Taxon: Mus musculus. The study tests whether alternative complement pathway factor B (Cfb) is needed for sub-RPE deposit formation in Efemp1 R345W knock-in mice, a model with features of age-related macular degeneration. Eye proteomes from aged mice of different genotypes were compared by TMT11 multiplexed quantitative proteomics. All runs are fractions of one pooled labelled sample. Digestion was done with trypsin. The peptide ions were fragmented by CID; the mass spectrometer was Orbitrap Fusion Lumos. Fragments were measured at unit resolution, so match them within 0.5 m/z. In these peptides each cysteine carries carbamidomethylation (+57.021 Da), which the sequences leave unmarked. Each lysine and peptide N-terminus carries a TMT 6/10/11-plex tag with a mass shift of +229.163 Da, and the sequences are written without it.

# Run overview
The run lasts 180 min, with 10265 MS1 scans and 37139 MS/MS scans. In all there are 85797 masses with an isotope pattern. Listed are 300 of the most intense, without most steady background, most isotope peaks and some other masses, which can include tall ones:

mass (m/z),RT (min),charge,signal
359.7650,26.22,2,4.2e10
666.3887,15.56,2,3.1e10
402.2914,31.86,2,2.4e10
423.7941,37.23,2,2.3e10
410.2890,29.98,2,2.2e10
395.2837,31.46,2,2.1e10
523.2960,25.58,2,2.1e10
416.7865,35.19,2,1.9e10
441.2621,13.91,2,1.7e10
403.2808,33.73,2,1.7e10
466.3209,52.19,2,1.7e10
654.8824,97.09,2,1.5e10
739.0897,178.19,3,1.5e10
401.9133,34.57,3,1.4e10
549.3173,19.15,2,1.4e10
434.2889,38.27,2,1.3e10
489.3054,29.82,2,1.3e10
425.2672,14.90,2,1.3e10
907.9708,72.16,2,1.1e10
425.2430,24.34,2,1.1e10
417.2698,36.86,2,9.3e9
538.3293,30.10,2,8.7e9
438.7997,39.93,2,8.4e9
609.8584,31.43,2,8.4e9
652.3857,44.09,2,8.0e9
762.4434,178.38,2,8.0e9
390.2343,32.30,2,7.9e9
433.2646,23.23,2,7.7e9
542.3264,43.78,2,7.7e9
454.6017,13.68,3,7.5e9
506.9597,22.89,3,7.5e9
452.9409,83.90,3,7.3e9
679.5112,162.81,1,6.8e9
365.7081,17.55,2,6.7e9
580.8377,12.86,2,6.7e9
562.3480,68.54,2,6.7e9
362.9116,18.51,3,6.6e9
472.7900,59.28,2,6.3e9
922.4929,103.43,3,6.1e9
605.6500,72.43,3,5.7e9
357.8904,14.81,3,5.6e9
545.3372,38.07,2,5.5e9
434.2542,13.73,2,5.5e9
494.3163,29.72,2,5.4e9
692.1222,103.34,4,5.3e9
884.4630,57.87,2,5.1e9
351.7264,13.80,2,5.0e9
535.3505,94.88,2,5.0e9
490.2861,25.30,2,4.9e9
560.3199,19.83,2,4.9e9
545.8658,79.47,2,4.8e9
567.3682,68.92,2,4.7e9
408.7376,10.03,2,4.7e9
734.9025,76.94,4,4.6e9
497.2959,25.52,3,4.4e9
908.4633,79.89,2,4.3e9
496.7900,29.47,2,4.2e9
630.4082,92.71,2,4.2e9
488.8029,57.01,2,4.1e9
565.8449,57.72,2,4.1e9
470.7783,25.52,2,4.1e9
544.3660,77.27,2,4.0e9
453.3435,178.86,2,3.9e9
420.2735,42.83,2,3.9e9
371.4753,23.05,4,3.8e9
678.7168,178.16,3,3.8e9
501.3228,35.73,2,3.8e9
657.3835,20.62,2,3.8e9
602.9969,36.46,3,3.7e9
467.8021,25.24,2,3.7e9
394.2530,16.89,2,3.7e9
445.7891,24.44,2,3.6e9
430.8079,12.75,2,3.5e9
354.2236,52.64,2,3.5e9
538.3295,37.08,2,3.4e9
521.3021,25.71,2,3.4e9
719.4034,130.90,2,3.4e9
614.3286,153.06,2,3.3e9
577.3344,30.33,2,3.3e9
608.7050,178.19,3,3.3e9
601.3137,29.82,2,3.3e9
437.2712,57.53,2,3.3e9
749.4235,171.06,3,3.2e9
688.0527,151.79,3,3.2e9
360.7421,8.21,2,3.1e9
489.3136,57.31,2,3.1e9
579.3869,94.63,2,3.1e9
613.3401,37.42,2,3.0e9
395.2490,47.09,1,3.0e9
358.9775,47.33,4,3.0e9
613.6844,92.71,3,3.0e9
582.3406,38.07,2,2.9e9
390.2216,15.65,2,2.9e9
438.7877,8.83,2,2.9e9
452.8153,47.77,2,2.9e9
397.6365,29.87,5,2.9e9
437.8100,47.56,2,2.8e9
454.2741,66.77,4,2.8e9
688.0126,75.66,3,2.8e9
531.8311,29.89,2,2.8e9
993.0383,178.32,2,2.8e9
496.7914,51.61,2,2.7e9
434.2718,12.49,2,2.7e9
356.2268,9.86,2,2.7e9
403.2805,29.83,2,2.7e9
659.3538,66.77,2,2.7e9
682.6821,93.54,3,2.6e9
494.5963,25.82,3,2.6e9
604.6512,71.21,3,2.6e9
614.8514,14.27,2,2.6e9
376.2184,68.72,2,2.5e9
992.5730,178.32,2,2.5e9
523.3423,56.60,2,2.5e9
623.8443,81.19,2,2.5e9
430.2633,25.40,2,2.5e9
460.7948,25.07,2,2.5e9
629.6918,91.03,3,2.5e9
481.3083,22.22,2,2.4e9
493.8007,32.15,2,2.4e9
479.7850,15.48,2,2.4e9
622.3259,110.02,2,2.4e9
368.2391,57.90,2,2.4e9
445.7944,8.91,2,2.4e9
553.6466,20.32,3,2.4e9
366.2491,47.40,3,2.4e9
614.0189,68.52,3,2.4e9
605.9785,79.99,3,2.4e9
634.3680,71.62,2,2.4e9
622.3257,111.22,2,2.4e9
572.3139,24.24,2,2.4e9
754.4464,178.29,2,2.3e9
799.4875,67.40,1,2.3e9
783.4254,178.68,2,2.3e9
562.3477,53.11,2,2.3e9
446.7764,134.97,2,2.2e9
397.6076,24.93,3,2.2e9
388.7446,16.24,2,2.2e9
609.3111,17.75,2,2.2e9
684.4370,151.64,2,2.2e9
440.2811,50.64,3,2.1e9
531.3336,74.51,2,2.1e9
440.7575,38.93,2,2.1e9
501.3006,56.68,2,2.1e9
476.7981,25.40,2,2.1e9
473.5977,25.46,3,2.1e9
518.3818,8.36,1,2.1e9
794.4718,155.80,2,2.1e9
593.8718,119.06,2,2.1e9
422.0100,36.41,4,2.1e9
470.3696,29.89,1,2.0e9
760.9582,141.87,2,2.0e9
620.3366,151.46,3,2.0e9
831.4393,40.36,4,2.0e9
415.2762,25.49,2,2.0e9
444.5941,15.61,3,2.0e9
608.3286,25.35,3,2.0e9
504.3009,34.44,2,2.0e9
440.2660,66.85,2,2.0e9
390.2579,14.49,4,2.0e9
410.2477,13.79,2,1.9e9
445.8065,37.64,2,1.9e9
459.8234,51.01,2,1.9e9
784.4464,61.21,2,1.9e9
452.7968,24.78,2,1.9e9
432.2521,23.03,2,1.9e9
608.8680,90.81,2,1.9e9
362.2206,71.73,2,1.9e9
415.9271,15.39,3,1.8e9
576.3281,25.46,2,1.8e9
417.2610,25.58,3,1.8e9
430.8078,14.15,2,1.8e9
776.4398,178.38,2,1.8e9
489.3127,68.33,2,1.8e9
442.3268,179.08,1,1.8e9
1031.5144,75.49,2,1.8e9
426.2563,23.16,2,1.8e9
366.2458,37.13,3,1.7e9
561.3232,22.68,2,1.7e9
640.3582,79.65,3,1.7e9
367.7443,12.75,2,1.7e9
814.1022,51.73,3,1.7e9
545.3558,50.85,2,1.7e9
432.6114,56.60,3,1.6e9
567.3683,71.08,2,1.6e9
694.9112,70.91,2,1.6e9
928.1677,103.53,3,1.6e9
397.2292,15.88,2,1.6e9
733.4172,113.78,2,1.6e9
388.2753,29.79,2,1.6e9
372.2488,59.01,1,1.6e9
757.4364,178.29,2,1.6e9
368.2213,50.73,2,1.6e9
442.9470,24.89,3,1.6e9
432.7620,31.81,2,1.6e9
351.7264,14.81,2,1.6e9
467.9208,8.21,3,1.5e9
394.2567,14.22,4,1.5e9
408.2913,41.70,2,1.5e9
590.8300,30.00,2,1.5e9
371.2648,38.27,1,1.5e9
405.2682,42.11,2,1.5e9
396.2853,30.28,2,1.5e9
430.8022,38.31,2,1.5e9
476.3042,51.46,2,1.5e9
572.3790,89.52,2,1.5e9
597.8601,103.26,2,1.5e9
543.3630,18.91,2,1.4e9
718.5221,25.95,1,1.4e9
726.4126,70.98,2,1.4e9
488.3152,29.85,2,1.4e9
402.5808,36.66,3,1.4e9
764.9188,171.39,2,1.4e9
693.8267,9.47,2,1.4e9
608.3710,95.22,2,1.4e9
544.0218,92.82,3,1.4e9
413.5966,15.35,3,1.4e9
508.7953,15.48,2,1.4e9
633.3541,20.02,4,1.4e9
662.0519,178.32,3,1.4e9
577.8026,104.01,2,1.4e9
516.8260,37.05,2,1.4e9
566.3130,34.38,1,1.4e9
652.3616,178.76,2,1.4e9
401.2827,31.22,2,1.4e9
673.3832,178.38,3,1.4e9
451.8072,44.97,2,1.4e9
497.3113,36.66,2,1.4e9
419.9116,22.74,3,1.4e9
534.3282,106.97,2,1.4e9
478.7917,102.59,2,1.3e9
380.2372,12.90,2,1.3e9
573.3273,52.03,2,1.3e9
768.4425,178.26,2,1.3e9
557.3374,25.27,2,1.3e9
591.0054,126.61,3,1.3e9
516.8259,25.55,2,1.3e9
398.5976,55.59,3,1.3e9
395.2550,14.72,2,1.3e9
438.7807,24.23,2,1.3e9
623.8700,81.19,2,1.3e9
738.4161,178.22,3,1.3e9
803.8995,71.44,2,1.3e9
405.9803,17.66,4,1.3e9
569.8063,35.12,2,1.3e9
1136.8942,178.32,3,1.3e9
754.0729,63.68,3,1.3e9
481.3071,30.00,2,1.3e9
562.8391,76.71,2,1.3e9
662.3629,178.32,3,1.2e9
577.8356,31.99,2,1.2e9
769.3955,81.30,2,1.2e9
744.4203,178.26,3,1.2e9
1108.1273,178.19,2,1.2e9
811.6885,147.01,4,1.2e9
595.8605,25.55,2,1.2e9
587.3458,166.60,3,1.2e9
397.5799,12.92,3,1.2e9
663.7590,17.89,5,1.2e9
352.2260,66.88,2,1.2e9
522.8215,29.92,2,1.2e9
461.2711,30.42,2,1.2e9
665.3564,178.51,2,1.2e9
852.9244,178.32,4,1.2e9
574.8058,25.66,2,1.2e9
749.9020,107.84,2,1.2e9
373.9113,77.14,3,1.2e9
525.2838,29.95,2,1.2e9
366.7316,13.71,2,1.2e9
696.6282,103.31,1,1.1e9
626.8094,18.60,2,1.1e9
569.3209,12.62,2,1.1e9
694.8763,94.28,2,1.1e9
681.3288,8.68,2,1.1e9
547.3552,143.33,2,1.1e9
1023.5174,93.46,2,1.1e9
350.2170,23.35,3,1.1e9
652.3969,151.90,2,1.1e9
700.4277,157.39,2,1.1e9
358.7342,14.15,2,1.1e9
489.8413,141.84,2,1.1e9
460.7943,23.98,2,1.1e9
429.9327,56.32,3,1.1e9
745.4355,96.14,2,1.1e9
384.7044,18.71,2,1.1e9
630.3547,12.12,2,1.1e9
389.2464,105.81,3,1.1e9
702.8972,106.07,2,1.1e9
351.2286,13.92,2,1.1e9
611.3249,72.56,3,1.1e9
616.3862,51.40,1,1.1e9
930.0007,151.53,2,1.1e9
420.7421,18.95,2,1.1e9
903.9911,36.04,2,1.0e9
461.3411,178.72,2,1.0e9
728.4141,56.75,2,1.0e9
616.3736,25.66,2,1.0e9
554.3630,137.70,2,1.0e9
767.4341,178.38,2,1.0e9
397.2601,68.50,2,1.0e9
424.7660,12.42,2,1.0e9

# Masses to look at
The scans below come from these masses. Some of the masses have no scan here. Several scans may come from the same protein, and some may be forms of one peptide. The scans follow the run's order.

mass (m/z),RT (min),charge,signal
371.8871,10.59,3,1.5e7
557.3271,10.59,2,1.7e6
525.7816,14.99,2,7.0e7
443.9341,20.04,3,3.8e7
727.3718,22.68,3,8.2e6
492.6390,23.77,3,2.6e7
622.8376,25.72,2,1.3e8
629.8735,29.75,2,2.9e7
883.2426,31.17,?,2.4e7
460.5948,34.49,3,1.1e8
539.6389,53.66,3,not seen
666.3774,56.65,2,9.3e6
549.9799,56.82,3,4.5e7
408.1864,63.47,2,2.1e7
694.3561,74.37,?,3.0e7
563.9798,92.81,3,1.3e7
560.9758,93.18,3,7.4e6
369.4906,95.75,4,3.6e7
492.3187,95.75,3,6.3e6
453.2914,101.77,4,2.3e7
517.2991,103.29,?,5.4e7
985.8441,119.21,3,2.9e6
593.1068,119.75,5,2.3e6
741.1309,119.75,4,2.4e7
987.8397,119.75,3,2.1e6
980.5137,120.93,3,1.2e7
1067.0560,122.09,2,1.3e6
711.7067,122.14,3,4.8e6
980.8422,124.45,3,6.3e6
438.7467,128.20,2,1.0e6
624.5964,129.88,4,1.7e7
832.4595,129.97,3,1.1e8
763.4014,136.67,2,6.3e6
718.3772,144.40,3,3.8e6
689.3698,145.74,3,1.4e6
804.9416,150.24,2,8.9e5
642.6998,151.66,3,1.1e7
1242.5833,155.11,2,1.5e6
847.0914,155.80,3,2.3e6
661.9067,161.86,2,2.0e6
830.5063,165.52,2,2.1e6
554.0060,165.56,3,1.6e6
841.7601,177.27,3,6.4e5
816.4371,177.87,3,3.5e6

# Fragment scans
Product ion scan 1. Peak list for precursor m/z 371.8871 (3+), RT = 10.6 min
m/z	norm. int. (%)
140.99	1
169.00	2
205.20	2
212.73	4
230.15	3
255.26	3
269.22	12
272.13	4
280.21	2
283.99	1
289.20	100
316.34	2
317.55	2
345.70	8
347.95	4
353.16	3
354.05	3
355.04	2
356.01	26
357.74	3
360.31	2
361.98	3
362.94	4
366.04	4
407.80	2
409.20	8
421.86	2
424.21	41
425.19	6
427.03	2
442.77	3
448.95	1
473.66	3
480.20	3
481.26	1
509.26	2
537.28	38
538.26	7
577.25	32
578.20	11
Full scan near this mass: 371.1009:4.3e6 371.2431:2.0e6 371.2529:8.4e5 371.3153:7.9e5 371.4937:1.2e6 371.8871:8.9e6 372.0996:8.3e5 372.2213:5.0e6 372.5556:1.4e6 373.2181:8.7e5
Assigned peaks: b3^2 at 269.22, y2 at 272.13, y5^2 at 289.20, y6^2 at 345.70, b5^2 at 353.16, y3 at 409.20, b2 at 424.21, b2 isotope at 425.19, y4 at 480.20, a3 at 509.26, b3 at 537.28, b3 isotope at 538.26, y5 at 577.25, y5 isotope at 578.20
Peptide candidates:
* GHIPAHPR [0.99]
Protein: Basement membrane-specific heparan sulfate proteoglycan core protein (Hspg2, Q05793)

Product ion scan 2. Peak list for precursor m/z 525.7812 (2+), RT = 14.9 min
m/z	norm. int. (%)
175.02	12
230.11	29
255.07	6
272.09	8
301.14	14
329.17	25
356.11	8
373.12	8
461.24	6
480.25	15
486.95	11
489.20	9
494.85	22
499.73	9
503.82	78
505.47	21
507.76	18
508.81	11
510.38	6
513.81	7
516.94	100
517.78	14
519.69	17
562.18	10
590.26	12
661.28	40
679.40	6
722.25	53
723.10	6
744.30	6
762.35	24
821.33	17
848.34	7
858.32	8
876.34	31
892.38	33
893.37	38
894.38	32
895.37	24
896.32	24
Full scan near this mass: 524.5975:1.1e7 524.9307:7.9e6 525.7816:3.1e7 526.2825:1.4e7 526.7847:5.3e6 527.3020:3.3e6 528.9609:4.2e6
Assigned peaks: y1 at 175.02, y2-17 at 272.09, a1 at 301.14, b1 at 329.17, y3-17 at 373.12, b2 at 489.20, prec-18^2 at 516.94, y5 at 562.18, b3 at 590.26, b4 at 661.28, y6 at 722.25, y6 isotope at 723.10, b5-18 at 744.30, b5 at 762.35, a6 at 848.34, b6-18 at 858.32, b6 at 876.34
Peptide candidates:
* VCTATNR [0.99]
Protein: Basement membrane-specific heparan sulfate proteoglycan core protein (Hspg2, Q05793)

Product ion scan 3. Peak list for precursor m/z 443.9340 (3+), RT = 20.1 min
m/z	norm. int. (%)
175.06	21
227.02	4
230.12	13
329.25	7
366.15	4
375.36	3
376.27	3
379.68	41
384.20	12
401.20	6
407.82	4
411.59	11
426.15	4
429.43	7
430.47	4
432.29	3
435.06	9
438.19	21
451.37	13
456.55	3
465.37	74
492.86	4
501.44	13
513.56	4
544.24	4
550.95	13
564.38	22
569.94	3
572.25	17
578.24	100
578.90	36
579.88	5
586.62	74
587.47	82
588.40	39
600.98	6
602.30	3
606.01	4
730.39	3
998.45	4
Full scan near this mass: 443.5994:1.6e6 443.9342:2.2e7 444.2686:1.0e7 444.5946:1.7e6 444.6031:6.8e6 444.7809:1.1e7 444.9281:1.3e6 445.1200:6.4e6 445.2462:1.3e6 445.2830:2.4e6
Assigned peaks: y1 at 175.06, b1 at 329.25, y4^2 at 379.68, y3-17 at 384.20, y3 at 401.20, b2-17 at 426.15, prec-18^3 at 438.19, b4^2 at 465.37, y6^2 at 501.44, a3 at 544.24, b3 at 572.25, b6^2 at 578.24
Peptide candidates:
* VNEKPER [0.95]
Protein: Tyrosine-protein kinase Mer (Mertk, Q60805)

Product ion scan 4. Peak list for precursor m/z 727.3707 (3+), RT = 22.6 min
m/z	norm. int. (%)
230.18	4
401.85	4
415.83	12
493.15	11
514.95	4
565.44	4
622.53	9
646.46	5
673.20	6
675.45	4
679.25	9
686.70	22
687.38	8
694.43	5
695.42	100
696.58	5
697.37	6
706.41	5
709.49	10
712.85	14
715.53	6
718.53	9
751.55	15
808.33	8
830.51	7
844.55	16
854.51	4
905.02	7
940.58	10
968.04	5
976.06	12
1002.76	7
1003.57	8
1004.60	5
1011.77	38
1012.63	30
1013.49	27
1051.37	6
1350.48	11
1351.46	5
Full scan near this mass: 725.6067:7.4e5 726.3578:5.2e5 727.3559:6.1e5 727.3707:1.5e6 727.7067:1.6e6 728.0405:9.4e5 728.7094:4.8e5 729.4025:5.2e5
Assigned peaks: b4^2 at 415.83, y4 at 493.15, b6^2 at 514.95, b7^2 at 565.44, b8^2 at 622.53, y6 at 679.25, b9^2 at 686.70, b10^2 at 751.55, y7 at 808.33, b4 at 830.51, b12^2 at 844.55, y13^2 at 854.51, y14^2 at 905.02, y15^2 at 940.58, b14^2 at 968.04, b15^2 at 1003.57, y9 at 1051.37, y12 at 1350.48, y12 isotope at 1351.46
Peptide candidates:
* AATKPTTNEEGESCAR [0.99]
Protein: Aprataxin and PNK-like factor (Aplf, Q9D842)

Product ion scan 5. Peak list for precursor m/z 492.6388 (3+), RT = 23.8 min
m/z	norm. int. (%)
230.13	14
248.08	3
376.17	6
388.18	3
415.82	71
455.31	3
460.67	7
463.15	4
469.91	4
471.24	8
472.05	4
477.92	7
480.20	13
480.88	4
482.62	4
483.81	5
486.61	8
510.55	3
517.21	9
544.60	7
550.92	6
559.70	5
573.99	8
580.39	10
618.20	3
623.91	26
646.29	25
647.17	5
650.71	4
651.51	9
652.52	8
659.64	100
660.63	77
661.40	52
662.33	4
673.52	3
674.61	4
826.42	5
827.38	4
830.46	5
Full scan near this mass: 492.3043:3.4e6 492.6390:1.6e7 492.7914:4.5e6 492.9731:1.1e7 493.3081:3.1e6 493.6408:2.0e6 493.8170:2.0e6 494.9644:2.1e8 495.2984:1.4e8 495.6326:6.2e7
Assigned peaks: y1 at 376.17, b2 at 388.18, y3^2 at 415.82, y4^2 at 480.20, b3 at 517.21, b6^2 at 550.92, y6^2 at 580.39, b4 at 646.29, b4 isotope at 647.17, y3 at 830.46
Peptide candidates:
* SAEEPKK [0.99]
Protein: Heterochromatin protein 1-binding protein 3 (Hp1bp3, Q3TEA8)

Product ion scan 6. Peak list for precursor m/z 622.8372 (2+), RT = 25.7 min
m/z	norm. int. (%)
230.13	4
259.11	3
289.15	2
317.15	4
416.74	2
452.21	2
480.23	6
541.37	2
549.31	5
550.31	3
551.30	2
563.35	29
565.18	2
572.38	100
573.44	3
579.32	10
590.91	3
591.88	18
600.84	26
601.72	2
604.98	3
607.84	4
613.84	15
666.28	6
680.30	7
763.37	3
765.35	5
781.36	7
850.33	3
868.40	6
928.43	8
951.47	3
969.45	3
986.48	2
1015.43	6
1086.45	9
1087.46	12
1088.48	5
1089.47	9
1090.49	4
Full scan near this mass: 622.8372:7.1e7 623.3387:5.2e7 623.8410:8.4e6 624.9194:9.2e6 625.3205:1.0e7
Assigned peaks: y2-17 at 259.11, a1 at 289.15, b1 at 317.15, a2 at 452.21, b2 at 480.23, b8^2 at 563.35, y5 at 565.18, b3 at 579.32, prec-18^2 at 613.84, y6 at 666.28, b4 at 680.30, b5-18 at 763.37, y7 at 765.35, b5 at 781.36, b6-18 at 850.33, b6 at 868.40, y8 at 928.43, b7-18 at 951.47, b7 at 969.45
Peptide candidates:
* SYVTTSTRT [0.99]
Protein: Vimentin (Vim, P20152)

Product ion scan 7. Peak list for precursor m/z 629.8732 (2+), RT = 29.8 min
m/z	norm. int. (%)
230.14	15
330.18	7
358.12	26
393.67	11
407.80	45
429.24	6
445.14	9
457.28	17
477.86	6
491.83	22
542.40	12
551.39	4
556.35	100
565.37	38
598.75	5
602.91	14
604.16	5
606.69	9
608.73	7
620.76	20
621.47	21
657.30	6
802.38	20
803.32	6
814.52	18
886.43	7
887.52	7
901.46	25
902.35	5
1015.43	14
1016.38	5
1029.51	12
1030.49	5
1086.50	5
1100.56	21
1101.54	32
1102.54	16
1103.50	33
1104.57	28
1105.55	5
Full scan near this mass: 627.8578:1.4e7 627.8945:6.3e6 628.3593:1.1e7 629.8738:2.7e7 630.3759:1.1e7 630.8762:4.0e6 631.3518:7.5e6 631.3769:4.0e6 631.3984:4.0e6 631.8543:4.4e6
Assigned peaks: b1 at 358.12, a2 at 429.24, y4 at 445.14, b2 at 457.28, b5^2 at 491.83, b6^2 at 556.35, prec-18^2 at 620.76, y5 at 802.38, y5 isotope at 803.32, b3 at 814.52, y6 at 901.46, y6 isotope at 902.35
Peptide candidates:
* QVKPAEE [0.98]
Protein: Dynactin subunit 3 (Dctn3, Q9Z0Y1)

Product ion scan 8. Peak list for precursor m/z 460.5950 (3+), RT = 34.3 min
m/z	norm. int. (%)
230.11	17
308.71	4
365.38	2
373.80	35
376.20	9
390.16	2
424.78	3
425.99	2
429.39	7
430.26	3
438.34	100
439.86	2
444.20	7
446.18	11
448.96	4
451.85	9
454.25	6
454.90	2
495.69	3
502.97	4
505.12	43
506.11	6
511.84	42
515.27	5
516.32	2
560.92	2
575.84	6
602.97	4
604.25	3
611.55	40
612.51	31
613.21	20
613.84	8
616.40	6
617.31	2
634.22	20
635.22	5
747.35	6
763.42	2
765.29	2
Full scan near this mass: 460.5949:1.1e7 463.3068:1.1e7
Assigned peaks: y4^2 at 373.80, y1 at 376.20, b1 at 390.16, b5^2 at 424.78, y5^2 at 438.34, y6^2 at 495.69, b6^2 at 502.97, b2 at 505.12, b2 isotope at 506.11, y2-17 at 515.27, y2-17 isotope at 516.32, b3 at 634.22, b3 isotope at 635.22, b4 at 747.35
Peptide candidates:
* CDELTRK [0.99]
Protein: Probable ATP-dependent RNA helicase DDX5 (Ddx5, Q61656)

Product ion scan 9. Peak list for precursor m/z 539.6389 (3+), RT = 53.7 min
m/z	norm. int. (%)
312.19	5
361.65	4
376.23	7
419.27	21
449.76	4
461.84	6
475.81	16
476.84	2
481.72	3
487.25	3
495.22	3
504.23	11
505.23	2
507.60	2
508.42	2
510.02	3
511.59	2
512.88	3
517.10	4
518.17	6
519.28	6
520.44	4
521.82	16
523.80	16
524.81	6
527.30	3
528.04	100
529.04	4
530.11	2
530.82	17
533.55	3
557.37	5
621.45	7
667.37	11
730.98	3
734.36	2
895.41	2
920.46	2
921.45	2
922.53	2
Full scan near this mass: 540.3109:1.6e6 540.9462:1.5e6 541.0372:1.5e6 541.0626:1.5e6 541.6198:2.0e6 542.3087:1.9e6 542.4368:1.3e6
Assigned peaks: b4^2 at 361.65, y1 at 376.23, b5^2 at 419.27, b6^2 at 475.81, y2-17 at 487.25, b2 at 495.22, y2 at 504.23, y2 isotope at 505.23, b7^2 at 557.37, y3 at 667.37, y5 at 895.41
Peptide candidates:
* QHQVDIYQK [0.90]
Protein: Transketolase (Tkt, P40142)

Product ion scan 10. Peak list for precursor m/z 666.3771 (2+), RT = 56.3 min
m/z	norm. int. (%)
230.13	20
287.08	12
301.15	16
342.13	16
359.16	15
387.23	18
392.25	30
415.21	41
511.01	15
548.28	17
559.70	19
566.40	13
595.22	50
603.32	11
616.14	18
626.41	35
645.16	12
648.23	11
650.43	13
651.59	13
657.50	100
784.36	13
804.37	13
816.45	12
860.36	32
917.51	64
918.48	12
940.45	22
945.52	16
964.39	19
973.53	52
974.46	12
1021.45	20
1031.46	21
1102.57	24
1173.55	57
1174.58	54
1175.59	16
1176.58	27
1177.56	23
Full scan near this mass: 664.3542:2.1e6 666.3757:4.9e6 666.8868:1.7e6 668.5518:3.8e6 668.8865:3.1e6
Assigned peaks: b1 at 301.15, y3-17 at 342.13, y3 at 359.16, b4 at 603.32, y6 at 616.14, prec-18^2 at 657.50, y8 at 816.45, b7 at 860.36, a8 at 945.52, b8 at 973.53, b8 isotope at 974.46, y10 at 1031.46
Peptide candidates:
* ASQSISGIPSR [0.99]
Protein: B2 12-1 anti-human butyrylcholinesterase (BChE) light chain variable region (A0A0M4KPD8)

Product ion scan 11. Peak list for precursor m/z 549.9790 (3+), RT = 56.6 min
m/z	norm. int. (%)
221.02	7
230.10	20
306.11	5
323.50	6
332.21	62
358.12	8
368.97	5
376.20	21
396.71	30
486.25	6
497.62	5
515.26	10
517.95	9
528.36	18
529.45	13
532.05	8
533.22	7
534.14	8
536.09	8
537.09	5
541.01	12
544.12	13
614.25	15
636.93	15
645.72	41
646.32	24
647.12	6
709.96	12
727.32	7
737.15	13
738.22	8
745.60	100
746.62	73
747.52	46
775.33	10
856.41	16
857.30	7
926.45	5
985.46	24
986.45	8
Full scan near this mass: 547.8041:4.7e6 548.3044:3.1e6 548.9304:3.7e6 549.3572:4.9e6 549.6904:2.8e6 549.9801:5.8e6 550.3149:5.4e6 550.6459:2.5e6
Assigned peaks: y3^2 at 332.21, b1 at 358.12, y1 at 376.20, y4^2 at 396.71, b2 at 486.25, y2-17 at 515.26, y6^2 at 517.95, prec-18^3 at 544.12, b3 at 614.25, b8^2 or y8-18^2 at 636.93, y8^2 at 645.72, b4 at 727.32, y4-17 at 775.33, b5 at 856.41, b5 isotope at 857.30, b6 at 985.46, b6 isotope at 986.45
Peptide candidates:
* QQQLEEMRK [0.99]
Protein: Afadin (Afdn, Q9QZQ1)

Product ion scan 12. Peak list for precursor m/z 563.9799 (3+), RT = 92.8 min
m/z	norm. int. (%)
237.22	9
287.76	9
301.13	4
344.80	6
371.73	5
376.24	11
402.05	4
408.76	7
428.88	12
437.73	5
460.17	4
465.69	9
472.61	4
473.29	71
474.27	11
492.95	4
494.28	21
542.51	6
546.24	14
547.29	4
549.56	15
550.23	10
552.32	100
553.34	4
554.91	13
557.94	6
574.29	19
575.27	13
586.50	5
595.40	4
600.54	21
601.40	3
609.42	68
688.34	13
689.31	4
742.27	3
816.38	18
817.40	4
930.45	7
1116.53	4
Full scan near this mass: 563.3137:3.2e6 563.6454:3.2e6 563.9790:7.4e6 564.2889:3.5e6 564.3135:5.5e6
Assigned peaks: y2^2 at 237.22, y3^2 at 287.76, y5-18^2 at 371.73, y1 at 376.24, b5^2 at 408.76, y6-18^2 at 428.88, y6^2 at 437.73, b6^2 at 465.69, y2 at 473.29, y2 isotope at 474.27, b7^2 at 494.28, prec-18^3 at 557.94, y3 at 574.29, b9-18^2 at 600.54, b9^2 at 609.42, b4 at 688.34, b4 isotope at 689.31, b5 at 816.38, b5 isotope at 817.40, b6 at 930.45, b8 at 1116.53
Peptide candidates:
* DVMLQNGETPK [0.99]
Protein: Chromodomain-helicase-DNA-binding protein 4 (Chd4, Q6PDQ2)

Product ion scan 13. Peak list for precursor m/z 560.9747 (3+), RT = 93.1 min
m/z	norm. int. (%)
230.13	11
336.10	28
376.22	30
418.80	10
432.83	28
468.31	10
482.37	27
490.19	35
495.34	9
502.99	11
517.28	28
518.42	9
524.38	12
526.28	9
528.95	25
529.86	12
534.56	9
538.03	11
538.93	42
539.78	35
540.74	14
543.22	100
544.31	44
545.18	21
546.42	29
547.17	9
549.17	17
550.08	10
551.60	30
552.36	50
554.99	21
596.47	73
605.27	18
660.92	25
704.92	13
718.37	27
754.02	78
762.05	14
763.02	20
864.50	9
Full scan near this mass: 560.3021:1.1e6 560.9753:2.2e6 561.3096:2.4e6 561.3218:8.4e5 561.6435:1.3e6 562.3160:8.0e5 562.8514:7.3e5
Assigned peaks: b4^2 at 376.22, b5^2 at 432.83, b6^2 at 482.37, y4 at 490.19, b7^2 at 538.93, y9^2 at 547.17, prec-18^3 at 554.99, b8^2 at 596.47, y5 at 605.27, b9^2 at 660.92, y6 at 718.37, b11^2 at 754.02, b5 at 864.50
Peptide candidates:
* RTTYLVLDEADR [0.99]
Protein: Probable ATP-dependent RNA helicase DDX5 (Ddx5, Q61656)

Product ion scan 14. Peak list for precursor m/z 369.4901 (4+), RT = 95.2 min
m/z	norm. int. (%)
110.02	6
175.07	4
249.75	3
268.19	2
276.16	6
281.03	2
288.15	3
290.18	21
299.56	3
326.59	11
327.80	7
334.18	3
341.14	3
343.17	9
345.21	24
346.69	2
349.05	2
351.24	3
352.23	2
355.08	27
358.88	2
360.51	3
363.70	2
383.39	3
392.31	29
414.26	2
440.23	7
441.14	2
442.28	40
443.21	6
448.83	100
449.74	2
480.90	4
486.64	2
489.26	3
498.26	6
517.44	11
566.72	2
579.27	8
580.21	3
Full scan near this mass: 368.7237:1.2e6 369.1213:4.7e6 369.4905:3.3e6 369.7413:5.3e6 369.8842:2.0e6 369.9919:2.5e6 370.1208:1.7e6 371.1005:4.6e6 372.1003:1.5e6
Assigned peaks: imm(H) at 110.02, y1 at 175.07, y2 at 288.15, b3^2 at 290.18, b6^3 at 326.59, b1 at 343.17, y8^3 at 345.21, b4^2 at 346.69, y6^2 at 392.31, a2 at 414.26, b2 at 442.28, b2 isotope at 443.21, y7^2 at 448.83, b6^2 at 489.26, y4 at 498.26, y8^2 at 517.44, b3 at 579.27, b3 isotope at 580.21
Peptide candidates:
* LVHIERPILR [0.99]
Protein: Aspartyl aminopeptidase (Dnpep, Q9Z2W0)

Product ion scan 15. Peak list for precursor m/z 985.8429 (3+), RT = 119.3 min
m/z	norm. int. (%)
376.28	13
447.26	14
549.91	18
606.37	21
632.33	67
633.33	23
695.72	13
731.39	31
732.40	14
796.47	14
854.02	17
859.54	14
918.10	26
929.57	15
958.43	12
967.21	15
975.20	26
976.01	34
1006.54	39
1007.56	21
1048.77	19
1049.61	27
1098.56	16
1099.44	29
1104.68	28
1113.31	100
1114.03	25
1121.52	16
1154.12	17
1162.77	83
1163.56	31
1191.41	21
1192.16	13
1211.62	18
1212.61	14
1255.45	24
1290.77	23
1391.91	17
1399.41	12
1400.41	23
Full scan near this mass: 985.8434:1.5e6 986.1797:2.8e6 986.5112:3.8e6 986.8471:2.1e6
Assigned peaks: none made
Peptide candidates: not identified

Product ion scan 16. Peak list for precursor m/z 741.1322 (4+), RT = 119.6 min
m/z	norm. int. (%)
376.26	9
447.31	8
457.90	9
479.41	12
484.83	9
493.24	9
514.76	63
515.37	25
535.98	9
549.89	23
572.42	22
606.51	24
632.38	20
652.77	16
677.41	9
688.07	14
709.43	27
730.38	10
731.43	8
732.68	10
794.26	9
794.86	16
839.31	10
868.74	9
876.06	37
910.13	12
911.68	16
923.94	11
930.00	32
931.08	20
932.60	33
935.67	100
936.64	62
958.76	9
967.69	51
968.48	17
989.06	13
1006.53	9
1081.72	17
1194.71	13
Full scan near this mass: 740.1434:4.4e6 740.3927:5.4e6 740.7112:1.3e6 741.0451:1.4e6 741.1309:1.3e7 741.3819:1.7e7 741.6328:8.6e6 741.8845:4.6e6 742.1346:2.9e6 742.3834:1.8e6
Assigned peaks: y1 at 376.26, y2 at 447.31, b6^2 at 457.90, b7^2 at 493.24, b8^2 at 549.89, y8^2 at 572.42, b9^2 at 606.51, y4 at 632.38, b10^2 at 688.07, y12^2 at 794.86, y13^2 at 876.06, b14^2 at 910.13, y14^2 at 932.60, y15^2 at 989.06, y7 at 1006.53, y17^2 at 1081.72
Peptide candidates:
* TSRPENAIIYSNNEDFQVGQAK plus a sodium ion in place of a proton (+21.982 Da), site not determined [0.90]
Protein: Transketolase (Tkt, P40142)

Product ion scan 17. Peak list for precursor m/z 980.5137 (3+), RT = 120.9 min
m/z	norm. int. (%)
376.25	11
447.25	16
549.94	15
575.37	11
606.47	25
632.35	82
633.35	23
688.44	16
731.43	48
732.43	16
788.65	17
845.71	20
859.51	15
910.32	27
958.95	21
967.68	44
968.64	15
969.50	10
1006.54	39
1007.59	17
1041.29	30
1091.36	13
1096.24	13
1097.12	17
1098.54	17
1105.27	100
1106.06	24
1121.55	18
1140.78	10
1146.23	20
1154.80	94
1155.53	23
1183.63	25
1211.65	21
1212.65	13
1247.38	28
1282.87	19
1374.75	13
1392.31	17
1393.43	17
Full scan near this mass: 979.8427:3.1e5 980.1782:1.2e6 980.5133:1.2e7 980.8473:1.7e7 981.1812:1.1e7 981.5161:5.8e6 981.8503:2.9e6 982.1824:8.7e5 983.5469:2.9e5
Against scan 16, the neutral mass is about 21.98 Da lighter. The peaks in common include scan 16's b8^2, b9^2, b14^2, y1, y2, y4 and y7.
Assigned peaks: y1 at 376.25, y2 at 447.25, b8^2 at 549.94, y3 at 575.37, b9^2 at 606.47, y4 at 632.35, y4 isotope at 633.35, y5 at 731.43, y5 isotope at 732.43, b12^2 at 788.65, b13^2 at 845.71, y6 at 859.51, b14^2 at 910.32, b15-17^2 or b15-18^2 at 958.95, b15^2 at 967.68, y7 at 1006.54, y7 isotope at 1007.59, b16^2 at 1041.29, b17-18^2 at 1096.24, b8 at 1098.54, b17^2 at 1105.27, y8 at 1121.55, b18^2 at 1154.80, b9 at 1211.65, b9 isotope at 1212.65, b20^2 at 1247.38, b21^2 at 1282.87, b10 at 1374.75
Peptide candidates:
* TSRPENAIIYSNNEDFQVGQAK [0.99]
Protein: Transketolase (Tkt, P40142)

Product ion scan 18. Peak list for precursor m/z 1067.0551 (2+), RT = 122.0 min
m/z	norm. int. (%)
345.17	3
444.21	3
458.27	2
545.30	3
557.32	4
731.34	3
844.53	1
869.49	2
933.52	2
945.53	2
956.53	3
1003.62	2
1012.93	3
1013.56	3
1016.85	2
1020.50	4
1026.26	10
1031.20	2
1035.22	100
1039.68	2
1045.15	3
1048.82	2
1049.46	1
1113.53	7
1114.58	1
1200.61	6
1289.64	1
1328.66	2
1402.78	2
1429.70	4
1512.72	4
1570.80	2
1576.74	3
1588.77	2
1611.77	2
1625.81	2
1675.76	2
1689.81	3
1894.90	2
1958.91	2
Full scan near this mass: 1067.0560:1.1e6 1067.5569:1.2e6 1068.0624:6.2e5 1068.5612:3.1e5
Assigned peaks: b1 at 345.17, y4 at 444.21, b2 at 458.27, y5 at 545.30, b3 at 557.32, y7 at 731.34, y8 at 844.53, b6 at 933.52, y9 at 945.53, b7 at 1020.50, y11 at 1113.53, y11 isotope at 1114.58, y12 at 1200.61, b10 at 1289.64, y13 at 1328.66, b11 at 1402.78, y14 at 1429.70, b13-18 at 1570.80, y15 at 1576.74, b13 at 1588.77, b14 at 1689.81, b17 at 1958.91
Peptide candidates:
* DIVM[Oxidation]TQSPATLSVTPGDR [0.99]
Protein: B2 12-1 anti-human butyrylcholinesterase (BChE) light chain variable region (A0A0M4KPD8)

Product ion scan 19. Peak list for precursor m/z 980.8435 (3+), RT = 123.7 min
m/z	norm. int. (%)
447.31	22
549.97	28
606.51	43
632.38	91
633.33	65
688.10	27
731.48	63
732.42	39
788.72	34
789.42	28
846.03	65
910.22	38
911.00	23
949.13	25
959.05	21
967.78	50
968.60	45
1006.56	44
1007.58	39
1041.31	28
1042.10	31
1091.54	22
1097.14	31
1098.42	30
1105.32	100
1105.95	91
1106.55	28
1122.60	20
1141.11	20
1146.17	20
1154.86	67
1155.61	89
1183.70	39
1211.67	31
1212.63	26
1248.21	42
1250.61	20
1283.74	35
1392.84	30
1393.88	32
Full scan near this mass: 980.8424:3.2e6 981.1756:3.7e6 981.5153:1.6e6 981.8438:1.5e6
Compared with scan 17, the neutral mass is about 0.99 Da heavier. The peaks in common include scan 17's b15^2, b16^2, b17^2, b18^2, y2, y4, y5 and y7.
Assigned peaks: y2 at 447.31, b8^2 at 549.97, b9^2 at 606.51, y4 at 632.38, b10^2 at 688.10, y5 at 731.48, y5 isotope at 732.42, b12^2 at 788.72, b13^2 at 846.03, b15-18^2 at 959.05, b15^2 at 967.78, y7 at 1006.56, b16^2 at 1041.31, b17^2 at 1105.32, b18-18^2 at 1146.17, b18^2 at 1154.86, b19^2 at 1183.70, b9 at 1211.67, b9 isotope at 1212.63, y9 at 1250.61
Peptide candidates:
* TSRPENAIIYSNN[Deamidated]EDFQVGQAK [0.55]
* TSRPENAIIYSN[Deamidated]NEDFQVGQAK [0.20]
* TSRPENAIIYSNNEDFQVGQ[Deamidated]AK [0.05]
* TSRPEN[Deamidated]AIIYSNNEDFQVGQAK [0.05]
Protein: Transketolase (Tkt, P40142)

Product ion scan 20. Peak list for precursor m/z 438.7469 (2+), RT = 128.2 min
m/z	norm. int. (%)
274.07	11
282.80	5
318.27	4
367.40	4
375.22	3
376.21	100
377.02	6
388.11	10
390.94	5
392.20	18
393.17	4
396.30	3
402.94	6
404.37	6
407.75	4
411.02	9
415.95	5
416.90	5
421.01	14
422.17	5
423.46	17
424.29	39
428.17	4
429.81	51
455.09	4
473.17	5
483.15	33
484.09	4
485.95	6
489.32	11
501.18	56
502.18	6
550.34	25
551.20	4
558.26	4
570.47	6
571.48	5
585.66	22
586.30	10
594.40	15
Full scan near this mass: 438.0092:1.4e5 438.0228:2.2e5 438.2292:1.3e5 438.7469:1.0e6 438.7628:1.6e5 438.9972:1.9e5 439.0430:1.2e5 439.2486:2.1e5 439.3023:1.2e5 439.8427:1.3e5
Assigned peaks: none made
Peptide candidates: no confident match

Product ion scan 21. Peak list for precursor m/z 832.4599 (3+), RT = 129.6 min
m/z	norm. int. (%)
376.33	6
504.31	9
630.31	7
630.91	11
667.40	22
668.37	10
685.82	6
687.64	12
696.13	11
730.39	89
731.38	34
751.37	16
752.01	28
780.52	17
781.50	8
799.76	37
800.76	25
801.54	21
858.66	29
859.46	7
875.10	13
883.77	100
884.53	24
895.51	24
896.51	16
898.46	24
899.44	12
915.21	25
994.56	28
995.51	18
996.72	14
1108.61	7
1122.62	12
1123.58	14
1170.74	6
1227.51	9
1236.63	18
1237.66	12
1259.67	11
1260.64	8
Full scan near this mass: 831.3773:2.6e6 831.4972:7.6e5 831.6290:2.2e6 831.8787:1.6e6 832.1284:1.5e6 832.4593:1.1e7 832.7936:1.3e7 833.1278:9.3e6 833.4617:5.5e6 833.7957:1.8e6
Against scan 9, this peptide measures about 878.46 Da heavier. Recurring here: scan 9's y1, y2, y3 and y5. Shifted by that mass, divided by the ion's charge: scan 9's b5^2 to 858.66 (b14^2 here), b6^2 to 915.21 (b15^2 here).
Assigned peaks: y1 at 376.33, y2 at 504.31, y8^2 at 630.31, y3 at 667.40, y3 isotope at 668.37, b11^2 at 687.64, b5 at 730.39, b5 isotope at 731.38, b12^2 or y10^2 at 751.37, y4 at 780.52, y4 isotope at 781.50, y11^2 at 799.76, b14^2 at 858.66, y13^2 at 883.77, y5 at 895.51, y5 isotope at 896.51, b7 at 898.46, b7 isotope at 899.44, b15^2 at 915.21, y6 at 994.56, b9 at 1108.61, y7 at 1122.62, b10 at 1236.63, b10 isotope at 1237.66, y8 at 1259.67, y8 isotope at 1260.64
Peptide candidates:
* LGQSDPAPLQHQVDIYQK [0.99]
Protein: Transketolase (Tkt, P40142)

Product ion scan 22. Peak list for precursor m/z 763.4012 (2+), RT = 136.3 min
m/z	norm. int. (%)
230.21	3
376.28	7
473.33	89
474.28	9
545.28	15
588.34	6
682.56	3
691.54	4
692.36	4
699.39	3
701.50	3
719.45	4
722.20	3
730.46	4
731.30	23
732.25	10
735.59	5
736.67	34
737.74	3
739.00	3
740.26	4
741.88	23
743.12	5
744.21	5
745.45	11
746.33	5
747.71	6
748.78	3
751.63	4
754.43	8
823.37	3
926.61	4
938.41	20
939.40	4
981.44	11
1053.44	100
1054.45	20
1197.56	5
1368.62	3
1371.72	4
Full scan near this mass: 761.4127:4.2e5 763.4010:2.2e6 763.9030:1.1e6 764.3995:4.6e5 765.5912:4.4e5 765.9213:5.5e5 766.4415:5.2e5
Assigned peaks: y1 at 376.28, y2 at 473.33, y2 isotope at 474.28, b3 at 545.28, y3 at 588.34, b4 at 692.36, prec-18^2 at 754.43, b5 at 823.37, b6 at 938.41, b6 isotope at 939.40, y6 at 981.44, b7 at 1053.44, b7 isotope at 1054.45, y8 at 1197.56
Peptide candidates:
* VTDFMDDPK [0.99]
Protein: Protein IMPACT (Impact, O55091)

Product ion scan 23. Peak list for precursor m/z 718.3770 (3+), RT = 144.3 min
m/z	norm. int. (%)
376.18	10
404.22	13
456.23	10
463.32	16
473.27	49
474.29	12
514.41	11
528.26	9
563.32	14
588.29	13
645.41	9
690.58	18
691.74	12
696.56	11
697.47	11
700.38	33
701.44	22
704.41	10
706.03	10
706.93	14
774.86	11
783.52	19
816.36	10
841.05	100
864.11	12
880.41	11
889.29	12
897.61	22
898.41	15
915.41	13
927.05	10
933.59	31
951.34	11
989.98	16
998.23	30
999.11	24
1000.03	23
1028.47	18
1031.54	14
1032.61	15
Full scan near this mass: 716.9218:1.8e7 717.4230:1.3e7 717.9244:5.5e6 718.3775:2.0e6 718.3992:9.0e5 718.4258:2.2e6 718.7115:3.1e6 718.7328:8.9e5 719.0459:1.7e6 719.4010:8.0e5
Assigned peaks: y4-17 at 456.23, y4 at 473.27, y4 isotope at 474.29, b7^2 at 528.26, y5 at 588.29, b9^2 at 645.41, y6-17 at 700.38, b11^2 at 783.52, b12^2 at 841.05, y15^2 at 927.05, b14^2 at 933.59, y8 at 951.34, b15^2 at 989.98
Peptide candidates:
* AIIRENEFSFEDNAIR [0.99]
Protein: Chromodomain-helicase-DNA-binding protein 4 (Chd4, Q6PDQ2)

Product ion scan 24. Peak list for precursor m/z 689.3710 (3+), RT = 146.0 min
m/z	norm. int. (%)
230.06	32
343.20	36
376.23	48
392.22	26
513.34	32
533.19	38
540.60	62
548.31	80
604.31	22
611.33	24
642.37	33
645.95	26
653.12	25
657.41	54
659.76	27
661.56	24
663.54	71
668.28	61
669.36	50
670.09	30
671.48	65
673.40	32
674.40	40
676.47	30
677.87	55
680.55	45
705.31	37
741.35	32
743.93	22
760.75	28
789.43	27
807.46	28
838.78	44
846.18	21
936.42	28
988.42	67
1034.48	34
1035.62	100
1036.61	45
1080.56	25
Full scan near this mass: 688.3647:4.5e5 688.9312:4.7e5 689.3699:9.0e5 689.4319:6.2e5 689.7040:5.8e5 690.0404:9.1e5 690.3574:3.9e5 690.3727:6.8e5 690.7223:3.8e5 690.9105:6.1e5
Assigned peaks: y1 at 376.23, y2 at 513.34, b7^2 at 533.19, y3 at 642.37, b9^2 at 663.54, b4-18 at 676.47, y4 at 741.35, b5-18 at 789.43, b5 at 807.46, b12^2 at 846.18, b6 at 936.42
Peptide candidates:
* ETFSLEQNFVEHK [0.99]
Protein: Zinc finger protein 260 (Znf260, Q62513)

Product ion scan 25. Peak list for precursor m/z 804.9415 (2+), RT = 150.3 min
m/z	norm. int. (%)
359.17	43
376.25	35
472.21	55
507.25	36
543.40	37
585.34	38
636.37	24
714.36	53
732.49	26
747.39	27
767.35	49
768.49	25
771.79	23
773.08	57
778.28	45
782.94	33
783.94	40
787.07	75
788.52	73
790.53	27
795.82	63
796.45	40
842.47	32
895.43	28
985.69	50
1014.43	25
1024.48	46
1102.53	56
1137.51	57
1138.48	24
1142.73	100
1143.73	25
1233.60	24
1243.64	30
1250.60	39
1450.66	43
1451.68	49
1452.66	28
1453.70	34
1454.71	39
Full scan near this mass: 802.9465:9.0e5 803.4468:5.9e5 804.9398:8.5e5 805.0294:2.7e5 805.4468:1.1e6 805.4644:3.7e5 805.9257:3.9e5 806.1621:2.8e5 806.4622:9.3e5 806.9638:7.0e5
Assigned peaks: b1 at 359.17, y1 at 376.25, b2 at 472.21, y2 at 507.25, b3 at 585.34, y3 at 636.37, b4 at 714.36, y4 at 767.35, y4 isotope at 768.49, prec-18^2 at 795.82, b5 at 842.47, y5 at 895.43, y6 at 1024.48, b7 at 1102.53, y7 at 1137.51, y7 isotope at 1138.48, b8 at 1233.60, y8 at 1250.60
Peptide candidates:
* EIIEQMEMK [0.99]
Protein: Exocyst complex component 5 (Exoc5, Q3TPX4)

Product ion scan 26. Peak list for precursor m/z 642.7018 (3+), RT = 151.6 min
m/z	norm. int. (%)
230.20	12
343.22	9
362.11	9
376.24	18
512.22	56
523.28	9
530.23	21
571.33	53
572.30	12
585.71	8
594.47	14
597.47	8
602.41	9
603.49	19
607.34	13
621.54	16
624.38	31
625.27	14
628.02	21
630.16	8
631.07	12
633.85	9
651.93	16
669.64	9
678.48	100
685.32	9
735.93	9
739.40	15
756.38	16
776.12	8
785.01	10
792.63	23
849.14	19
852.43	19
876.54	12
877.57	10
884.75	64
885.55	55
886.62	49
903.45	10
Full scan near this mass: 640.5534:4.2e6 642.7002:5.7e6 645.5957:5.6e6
Assigned peaks: b1 at 343.22, y1 at 376.24, y6^2 at 512.22, y2 at 523.28, b3 at 571.33, b3 isotope at 572.30, b8^2 at 594.47, y3-17 at 607.34, y8^2 at 621.54, y3 at 624.38, y3 isotope at 625.27, b9^2 at 651.93, y9^2 at 678.48, b4 at 685.32, y10^2 at 735.93, y4 at 739.40, b5 at 756.38, b11^2 at 776.12, y11^2 at 792.63, b6 at 903.45
Peptide candidates:
* LLDNAFQRDTFK [0.99]
Protein: Keratocan (Kera, O35367)

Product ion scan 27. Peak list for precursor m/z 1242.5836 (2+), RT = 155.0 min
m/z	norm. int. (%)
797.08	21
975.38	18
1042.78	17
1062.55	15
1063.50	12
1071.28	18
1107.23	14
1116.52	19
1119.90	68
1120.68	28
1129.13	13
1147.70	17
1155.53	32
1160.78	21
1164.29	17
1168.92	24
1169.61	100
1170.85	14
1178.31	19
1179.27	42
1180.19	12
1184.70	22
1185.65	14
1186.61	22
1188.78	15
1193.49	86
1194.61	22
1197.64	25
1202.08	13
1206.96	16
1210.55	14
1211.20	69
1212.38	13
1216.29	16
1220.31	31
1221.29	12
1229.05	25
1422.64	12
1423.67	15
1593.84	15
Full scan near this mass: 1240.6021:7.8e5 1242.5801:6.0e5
Assigned peaks: none made
Peptide candidates: no peptide assigned

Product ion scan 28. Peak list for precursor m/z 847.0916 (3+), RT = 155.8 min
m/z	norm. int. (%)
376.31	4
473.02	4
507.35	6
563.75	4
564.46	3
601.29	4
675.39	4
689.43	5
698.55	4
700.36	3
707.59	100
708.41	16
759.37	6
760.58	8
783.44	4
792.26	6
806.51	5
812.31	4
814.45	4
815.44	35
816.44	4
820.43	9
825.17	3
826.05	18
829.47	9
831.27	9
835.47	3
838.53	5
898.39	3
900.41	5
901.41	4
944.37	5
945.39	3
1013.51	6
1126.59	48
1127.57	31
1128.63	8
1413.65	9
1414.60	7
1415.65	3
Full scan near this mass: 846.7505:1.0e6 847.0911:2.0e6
Assigned peaks: b3 at 601.29, y6 at 700.36, y13^2 at 707.59, y15^2 at 820.43, y7-18 at 829.47, b6 at 900.41, y8 at 944.37, y8 isotope at 945.39, b7 at 1013.51, b8 at 1126.59, b8 isotope at 1127.57, y13 at 1413.65, y13 isotope at 1414.60
Peptide candidates:
* EELPSDLLPPTSSPM[Oxidation]PSPM[Oxidation]PR [0.90]
Protein: Microtubule-associated protein (Map4, E9PZ43)

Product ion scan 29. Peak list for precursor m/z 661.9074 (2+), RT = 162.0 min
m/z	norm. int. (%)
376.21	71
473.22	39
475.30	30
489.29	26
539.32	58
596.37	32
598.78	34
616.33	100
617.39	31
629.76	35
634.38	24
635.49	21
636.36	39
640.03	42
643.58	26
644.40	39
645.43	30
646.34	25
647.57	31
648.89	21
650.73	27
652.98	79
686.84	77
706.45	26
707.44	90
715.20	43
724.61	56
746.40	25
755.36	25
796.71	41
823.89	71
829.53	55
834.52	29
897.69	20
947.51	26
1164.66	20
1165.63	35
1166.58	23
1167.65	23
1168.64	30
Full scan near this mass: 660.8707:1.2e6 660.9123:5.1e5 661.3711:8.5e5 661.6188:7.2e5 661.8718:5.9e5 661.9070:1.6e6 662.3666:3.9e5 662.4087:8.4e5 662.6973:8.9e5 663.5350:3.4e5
Assigned peaks: y1 at 376.21, a3 at 473.22, y2 at 489.29, b4 at 616.33, b4 isotope at 617.39, y3 at 636.36, prec-18^2 at 652.98, y4 at 707.44, b6 at 834.52, b7 at 947.51
Peptide candidates:
* GTLDAFLK [0.98]
Protein: Mitochondrial glutathione transporter SLC25A40 (Slc25a40, Q8BGP6)

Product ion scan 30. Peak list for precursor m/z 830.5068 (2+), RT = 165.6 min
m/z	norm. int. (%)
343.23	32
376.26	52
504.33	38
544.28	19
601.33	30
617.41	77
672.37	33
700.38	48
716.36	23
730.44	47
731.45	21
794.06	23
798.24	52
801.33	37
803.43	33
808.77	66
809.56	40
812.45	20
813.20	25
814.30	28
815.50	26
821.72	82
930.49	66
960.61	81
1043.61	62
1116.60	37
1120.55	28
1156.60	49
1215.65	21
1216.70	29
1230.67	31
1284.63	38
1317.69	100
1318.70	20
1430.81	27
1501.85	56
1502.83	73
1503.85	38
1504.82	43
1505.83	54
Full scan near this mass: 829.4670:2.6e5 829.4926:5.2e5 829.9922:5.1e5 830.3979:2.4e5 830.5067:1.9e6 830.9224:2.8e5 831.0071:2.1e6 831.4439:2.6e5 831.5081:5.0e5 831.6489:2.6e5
Assigned peaks: b1 at 343.23, y1 at 376.26, y2 at 504.33, b3 at 544.28, b4 at 601.33, y3 at 617.41, b5 at 700.38, y4 at 730.44, y4 isotope at 731.45, b6 at 801.33, prec-18^2 at 821.72, b7 at 930.49, y6 at 960.61, b8 at 1043.61, y8 at 1116.60, b9 at 1156.60, y9 at 1230.67, b10 at 1284.63, y10 at 1317.69, y10 isotope at 1318.70
Peptide candidates:
* LSNGVTEILQK [0.99]
Protein: Vacuolar protein sorting-associated protein 41 homolog (Vps41, Q5KU39)

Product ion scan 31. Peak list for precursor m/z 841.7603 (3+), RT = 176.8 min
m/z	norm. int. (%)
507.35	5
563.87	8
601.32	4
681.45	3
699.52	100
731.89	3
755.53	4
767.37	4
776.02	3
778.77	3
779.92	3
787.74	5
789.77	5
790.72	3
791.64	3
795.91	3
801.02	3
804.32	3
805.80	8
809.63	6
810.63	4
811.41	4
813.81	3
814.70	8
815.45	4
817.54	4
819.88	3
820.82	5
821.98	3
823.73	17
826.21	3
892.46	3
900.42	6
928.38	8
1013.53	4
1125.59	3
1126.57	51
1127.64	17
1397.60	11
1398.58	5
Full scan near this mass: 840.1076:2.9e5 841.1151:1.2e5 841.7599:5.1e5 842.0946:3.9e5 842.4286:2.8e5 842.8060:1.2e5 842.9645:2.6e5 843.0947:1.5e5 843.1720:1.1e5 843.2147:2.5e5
Against scan 28, the neutral mass is about 15.99 Da lighter. The peaks in common include scan 28's b3, b6 and b7. Shifted by that mass, divided by the ion's charge: that scan's y8 to 928.38, y13 to 1397.60, y13^2 to 699.52.
Assigned peaks: b3 at 601.32, y13^2 at 699.52, b5-18 at 767.37, b6 at 900.42, y8 at 928.38, b7 at 1013.53, b8 or b19^2 at 1126.57, y13 at 1397.60, y13 isotope at 1398.58
Peptide candidates:
* EELPSDLLPPTSSPM[Oxidation]PSPMPR [0.55]
* EELPSDLLPPTSSPMPSPM[Oxidation]PR [0.35]
Protein: Microtubule-associated protein (Map4, E9PZ43)

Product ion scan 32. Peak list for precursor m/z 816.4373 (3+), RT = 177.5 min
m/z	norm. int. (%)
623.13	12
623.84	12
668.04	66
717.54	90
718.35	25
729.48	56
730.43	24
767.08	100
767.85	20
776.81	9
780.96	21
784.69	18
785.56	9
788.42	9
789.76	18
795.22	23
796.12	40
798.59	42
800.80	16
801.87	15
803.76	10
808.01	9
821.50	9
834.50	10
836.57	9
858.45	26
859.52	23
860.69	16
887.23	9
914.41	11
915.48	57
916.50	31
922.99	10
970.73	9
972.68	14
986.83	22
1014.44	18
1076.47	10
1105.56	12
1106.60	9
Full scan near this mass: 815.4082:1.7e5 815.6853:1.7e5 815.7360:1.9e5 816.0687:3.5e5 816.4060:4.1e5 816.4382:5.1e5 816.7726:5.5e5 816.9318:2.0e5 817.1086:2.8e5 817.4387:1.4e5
Assigned peaks: b12^2 at 668.04, b13^2 at 717.54, y7 at 729.48, y7 isotope at 730.43, b14^2 at 767.08, b6-18 at 788.42, y17^2 at 821.50, y8 at 858.45, y9 at 915.48, y9 isotope at 916.50, y10 at 1014.44, b9 at 1105.56, b9 isotope at 1106.60
Peptide candidates:
* YEGGIGEAVSAAVVGEPGVTVTR [0.90]
Protein: Transketolase (Tkt, P40142)

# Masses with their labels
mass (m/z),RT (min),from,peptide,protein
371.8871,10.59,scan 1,GHIPAHPR,Hspg2
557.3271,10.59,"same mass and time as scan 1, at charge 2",GHIPAHPR,Hspg2
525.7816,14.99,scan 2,VCTATNR,Hspg2
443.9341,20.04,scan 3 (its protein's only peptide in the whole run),VNEKPER,Mertk (rests on one peptide)
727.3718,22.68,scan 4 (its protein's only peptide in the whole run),AATKPTTNEEGESCAR,Aplf (rests on one peptide)
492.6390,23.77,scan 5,SAEEPKK,Hp1bp3
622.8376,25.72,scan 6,SYVTTSTRT,Vim
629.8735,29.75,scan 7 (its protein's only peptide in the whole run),QVKPAEE,Dctn3 (rests on one peptide)
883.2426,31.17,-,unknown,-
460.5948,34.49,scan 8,CDELTRK,Ddx5
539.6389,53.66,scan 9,QHQVDIYQK,Tkt
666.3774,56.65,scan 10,ASQSISGIPSR,B2 12-1 anti-human butyrylcholinesterase (BChE) light chain variable region (A0A0M4KPD8)
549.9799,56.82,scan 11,QQQLEEMRK,Afdn
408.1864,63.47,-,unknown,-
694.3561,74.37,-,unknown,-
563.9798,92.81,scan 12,DVMLQNGETPK,Chd4
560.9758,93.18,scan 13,RTTYLVLDEADR,Ddx5
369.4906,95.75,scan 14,LVHIERPILR,Dnpep
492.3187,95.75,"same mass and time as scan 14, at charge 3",LVHIERPILR,Dnpep
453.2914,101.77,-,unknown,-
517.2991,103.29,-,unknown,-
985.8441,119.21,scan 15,unknown,-
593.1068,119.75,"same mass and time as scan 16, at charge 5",TSRPENAIIYSNNEDFQVGQAK with a sodium ion in place of a proton (+21.982 Da) (unlocalised),Tkt
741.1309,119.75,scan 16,TSRPENAIIYSNNEDFQVGQAK + a sodium ion in place of a proton (+21.982 Da) (site open),Tkt
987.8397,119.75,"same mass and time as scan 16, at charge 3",TSRPENAIIYSNNEDFQVGQAK + a sodium ion in place of a proton (+21.982 Da) (site open),Tkt
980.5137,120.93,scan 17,TSRPENAIIYSNNEDFQVGQAK,Tkt
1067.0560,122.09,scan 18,DIVM[Oxidation]TQSPATLSVTPGDR,B2 12-1 anti-human butyrylcholinesterase (BChE) light chain variable region (A0A0M4KPD8)
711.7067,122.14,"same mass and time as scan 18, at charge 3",DIVM[Oxidation]TQSPATLSVTPGDR,B2 12-1 anti-human butyrylcholinesterase (BChE) light chain variable region (A0A0M4KPD8)
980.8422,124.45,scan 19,TSRPENAIIYSNN[Deamidated]EDFQVGQAK (site uncertain),Tkt
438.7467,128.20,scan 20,unknown,-
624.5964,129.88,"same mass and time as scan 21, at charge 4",LGQSDPAPLQHQVDIYQK,Tkt
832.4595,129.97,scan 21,LGQSDPAPLQHQVDIYQK,Tkt
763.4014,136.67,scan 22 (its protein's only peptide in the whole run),VTDFMDDPK,Impact (rests on one peptide)
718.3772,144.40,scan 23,AIIRENEFSFEDNAIR,Chd4
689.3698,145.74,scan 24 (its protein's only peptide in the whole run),ETFSLEQNFVEHK,Znf260 (rests on one peptide)
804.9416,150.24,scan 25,EIIEQMEMK,Exoc5
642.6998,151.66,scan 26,LLDNAFQRDTFK,Kera
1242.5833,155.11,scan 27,unknown,-
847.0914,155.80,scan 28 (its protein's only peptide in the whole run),EELPSDLLPPTSSPM[Oxidation]PSPM[Oxidation]PR,Map4 (rests on one peptide)
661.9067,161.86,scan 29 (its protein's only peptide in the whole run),GTLDAFLK,Slc25a40 (rests on one peptide)
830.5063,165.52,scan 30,LSNGVTEILQK,Vps41
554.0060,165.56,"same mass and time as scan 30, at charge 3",LSNGVTEILQK,Vps41
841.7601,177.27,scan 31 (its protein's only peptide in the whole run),EELPSDLLPPTSSPM[Oxidation]PSPMPR (site uncertain),Map4 (rests on one peptide)
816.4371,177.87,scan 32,YEGGIGEAVSAAVVGEPGVTVTR,Tkt

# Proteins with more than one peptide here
- Scans 1 and 2: 2 peptides of Basement membrane-specific heparan sulfate proteoglycan core protein (Hspg2, Q05793). These scans cover residues 445-452 and 2961-2967 of its 3707 residues.
- Scans 8 and 13: 2 peptides of Probable ATP-dependent RNA helicase DDX5 (Ddx5, Q61656). These scans cover residues 241-252 and 354-360 of its 614 residues.
- Scans 9, 16, 17, 19, 21 and 32: 4 peptides of Transketolase (Tkt, P40142). These scans cover residues 187-204, 472-493 and 564-586 of its 623 residues.
- Scans 10 and 18: 2 peptides of B2 12-1 anti-human butyrylcholinesterase (BChE) light chain variable region (A0A0M4KPD8). These scans cover residues 1-18 and 51-61 of its 107 residues.
- Scans 12 and 23: 2 peptides of Chromodomain-helicase-DNA-binding protein 4 (Chd4, Q6PDQ2). These scans cover residues 807-822 and 1674-1684 of its 1915 residues.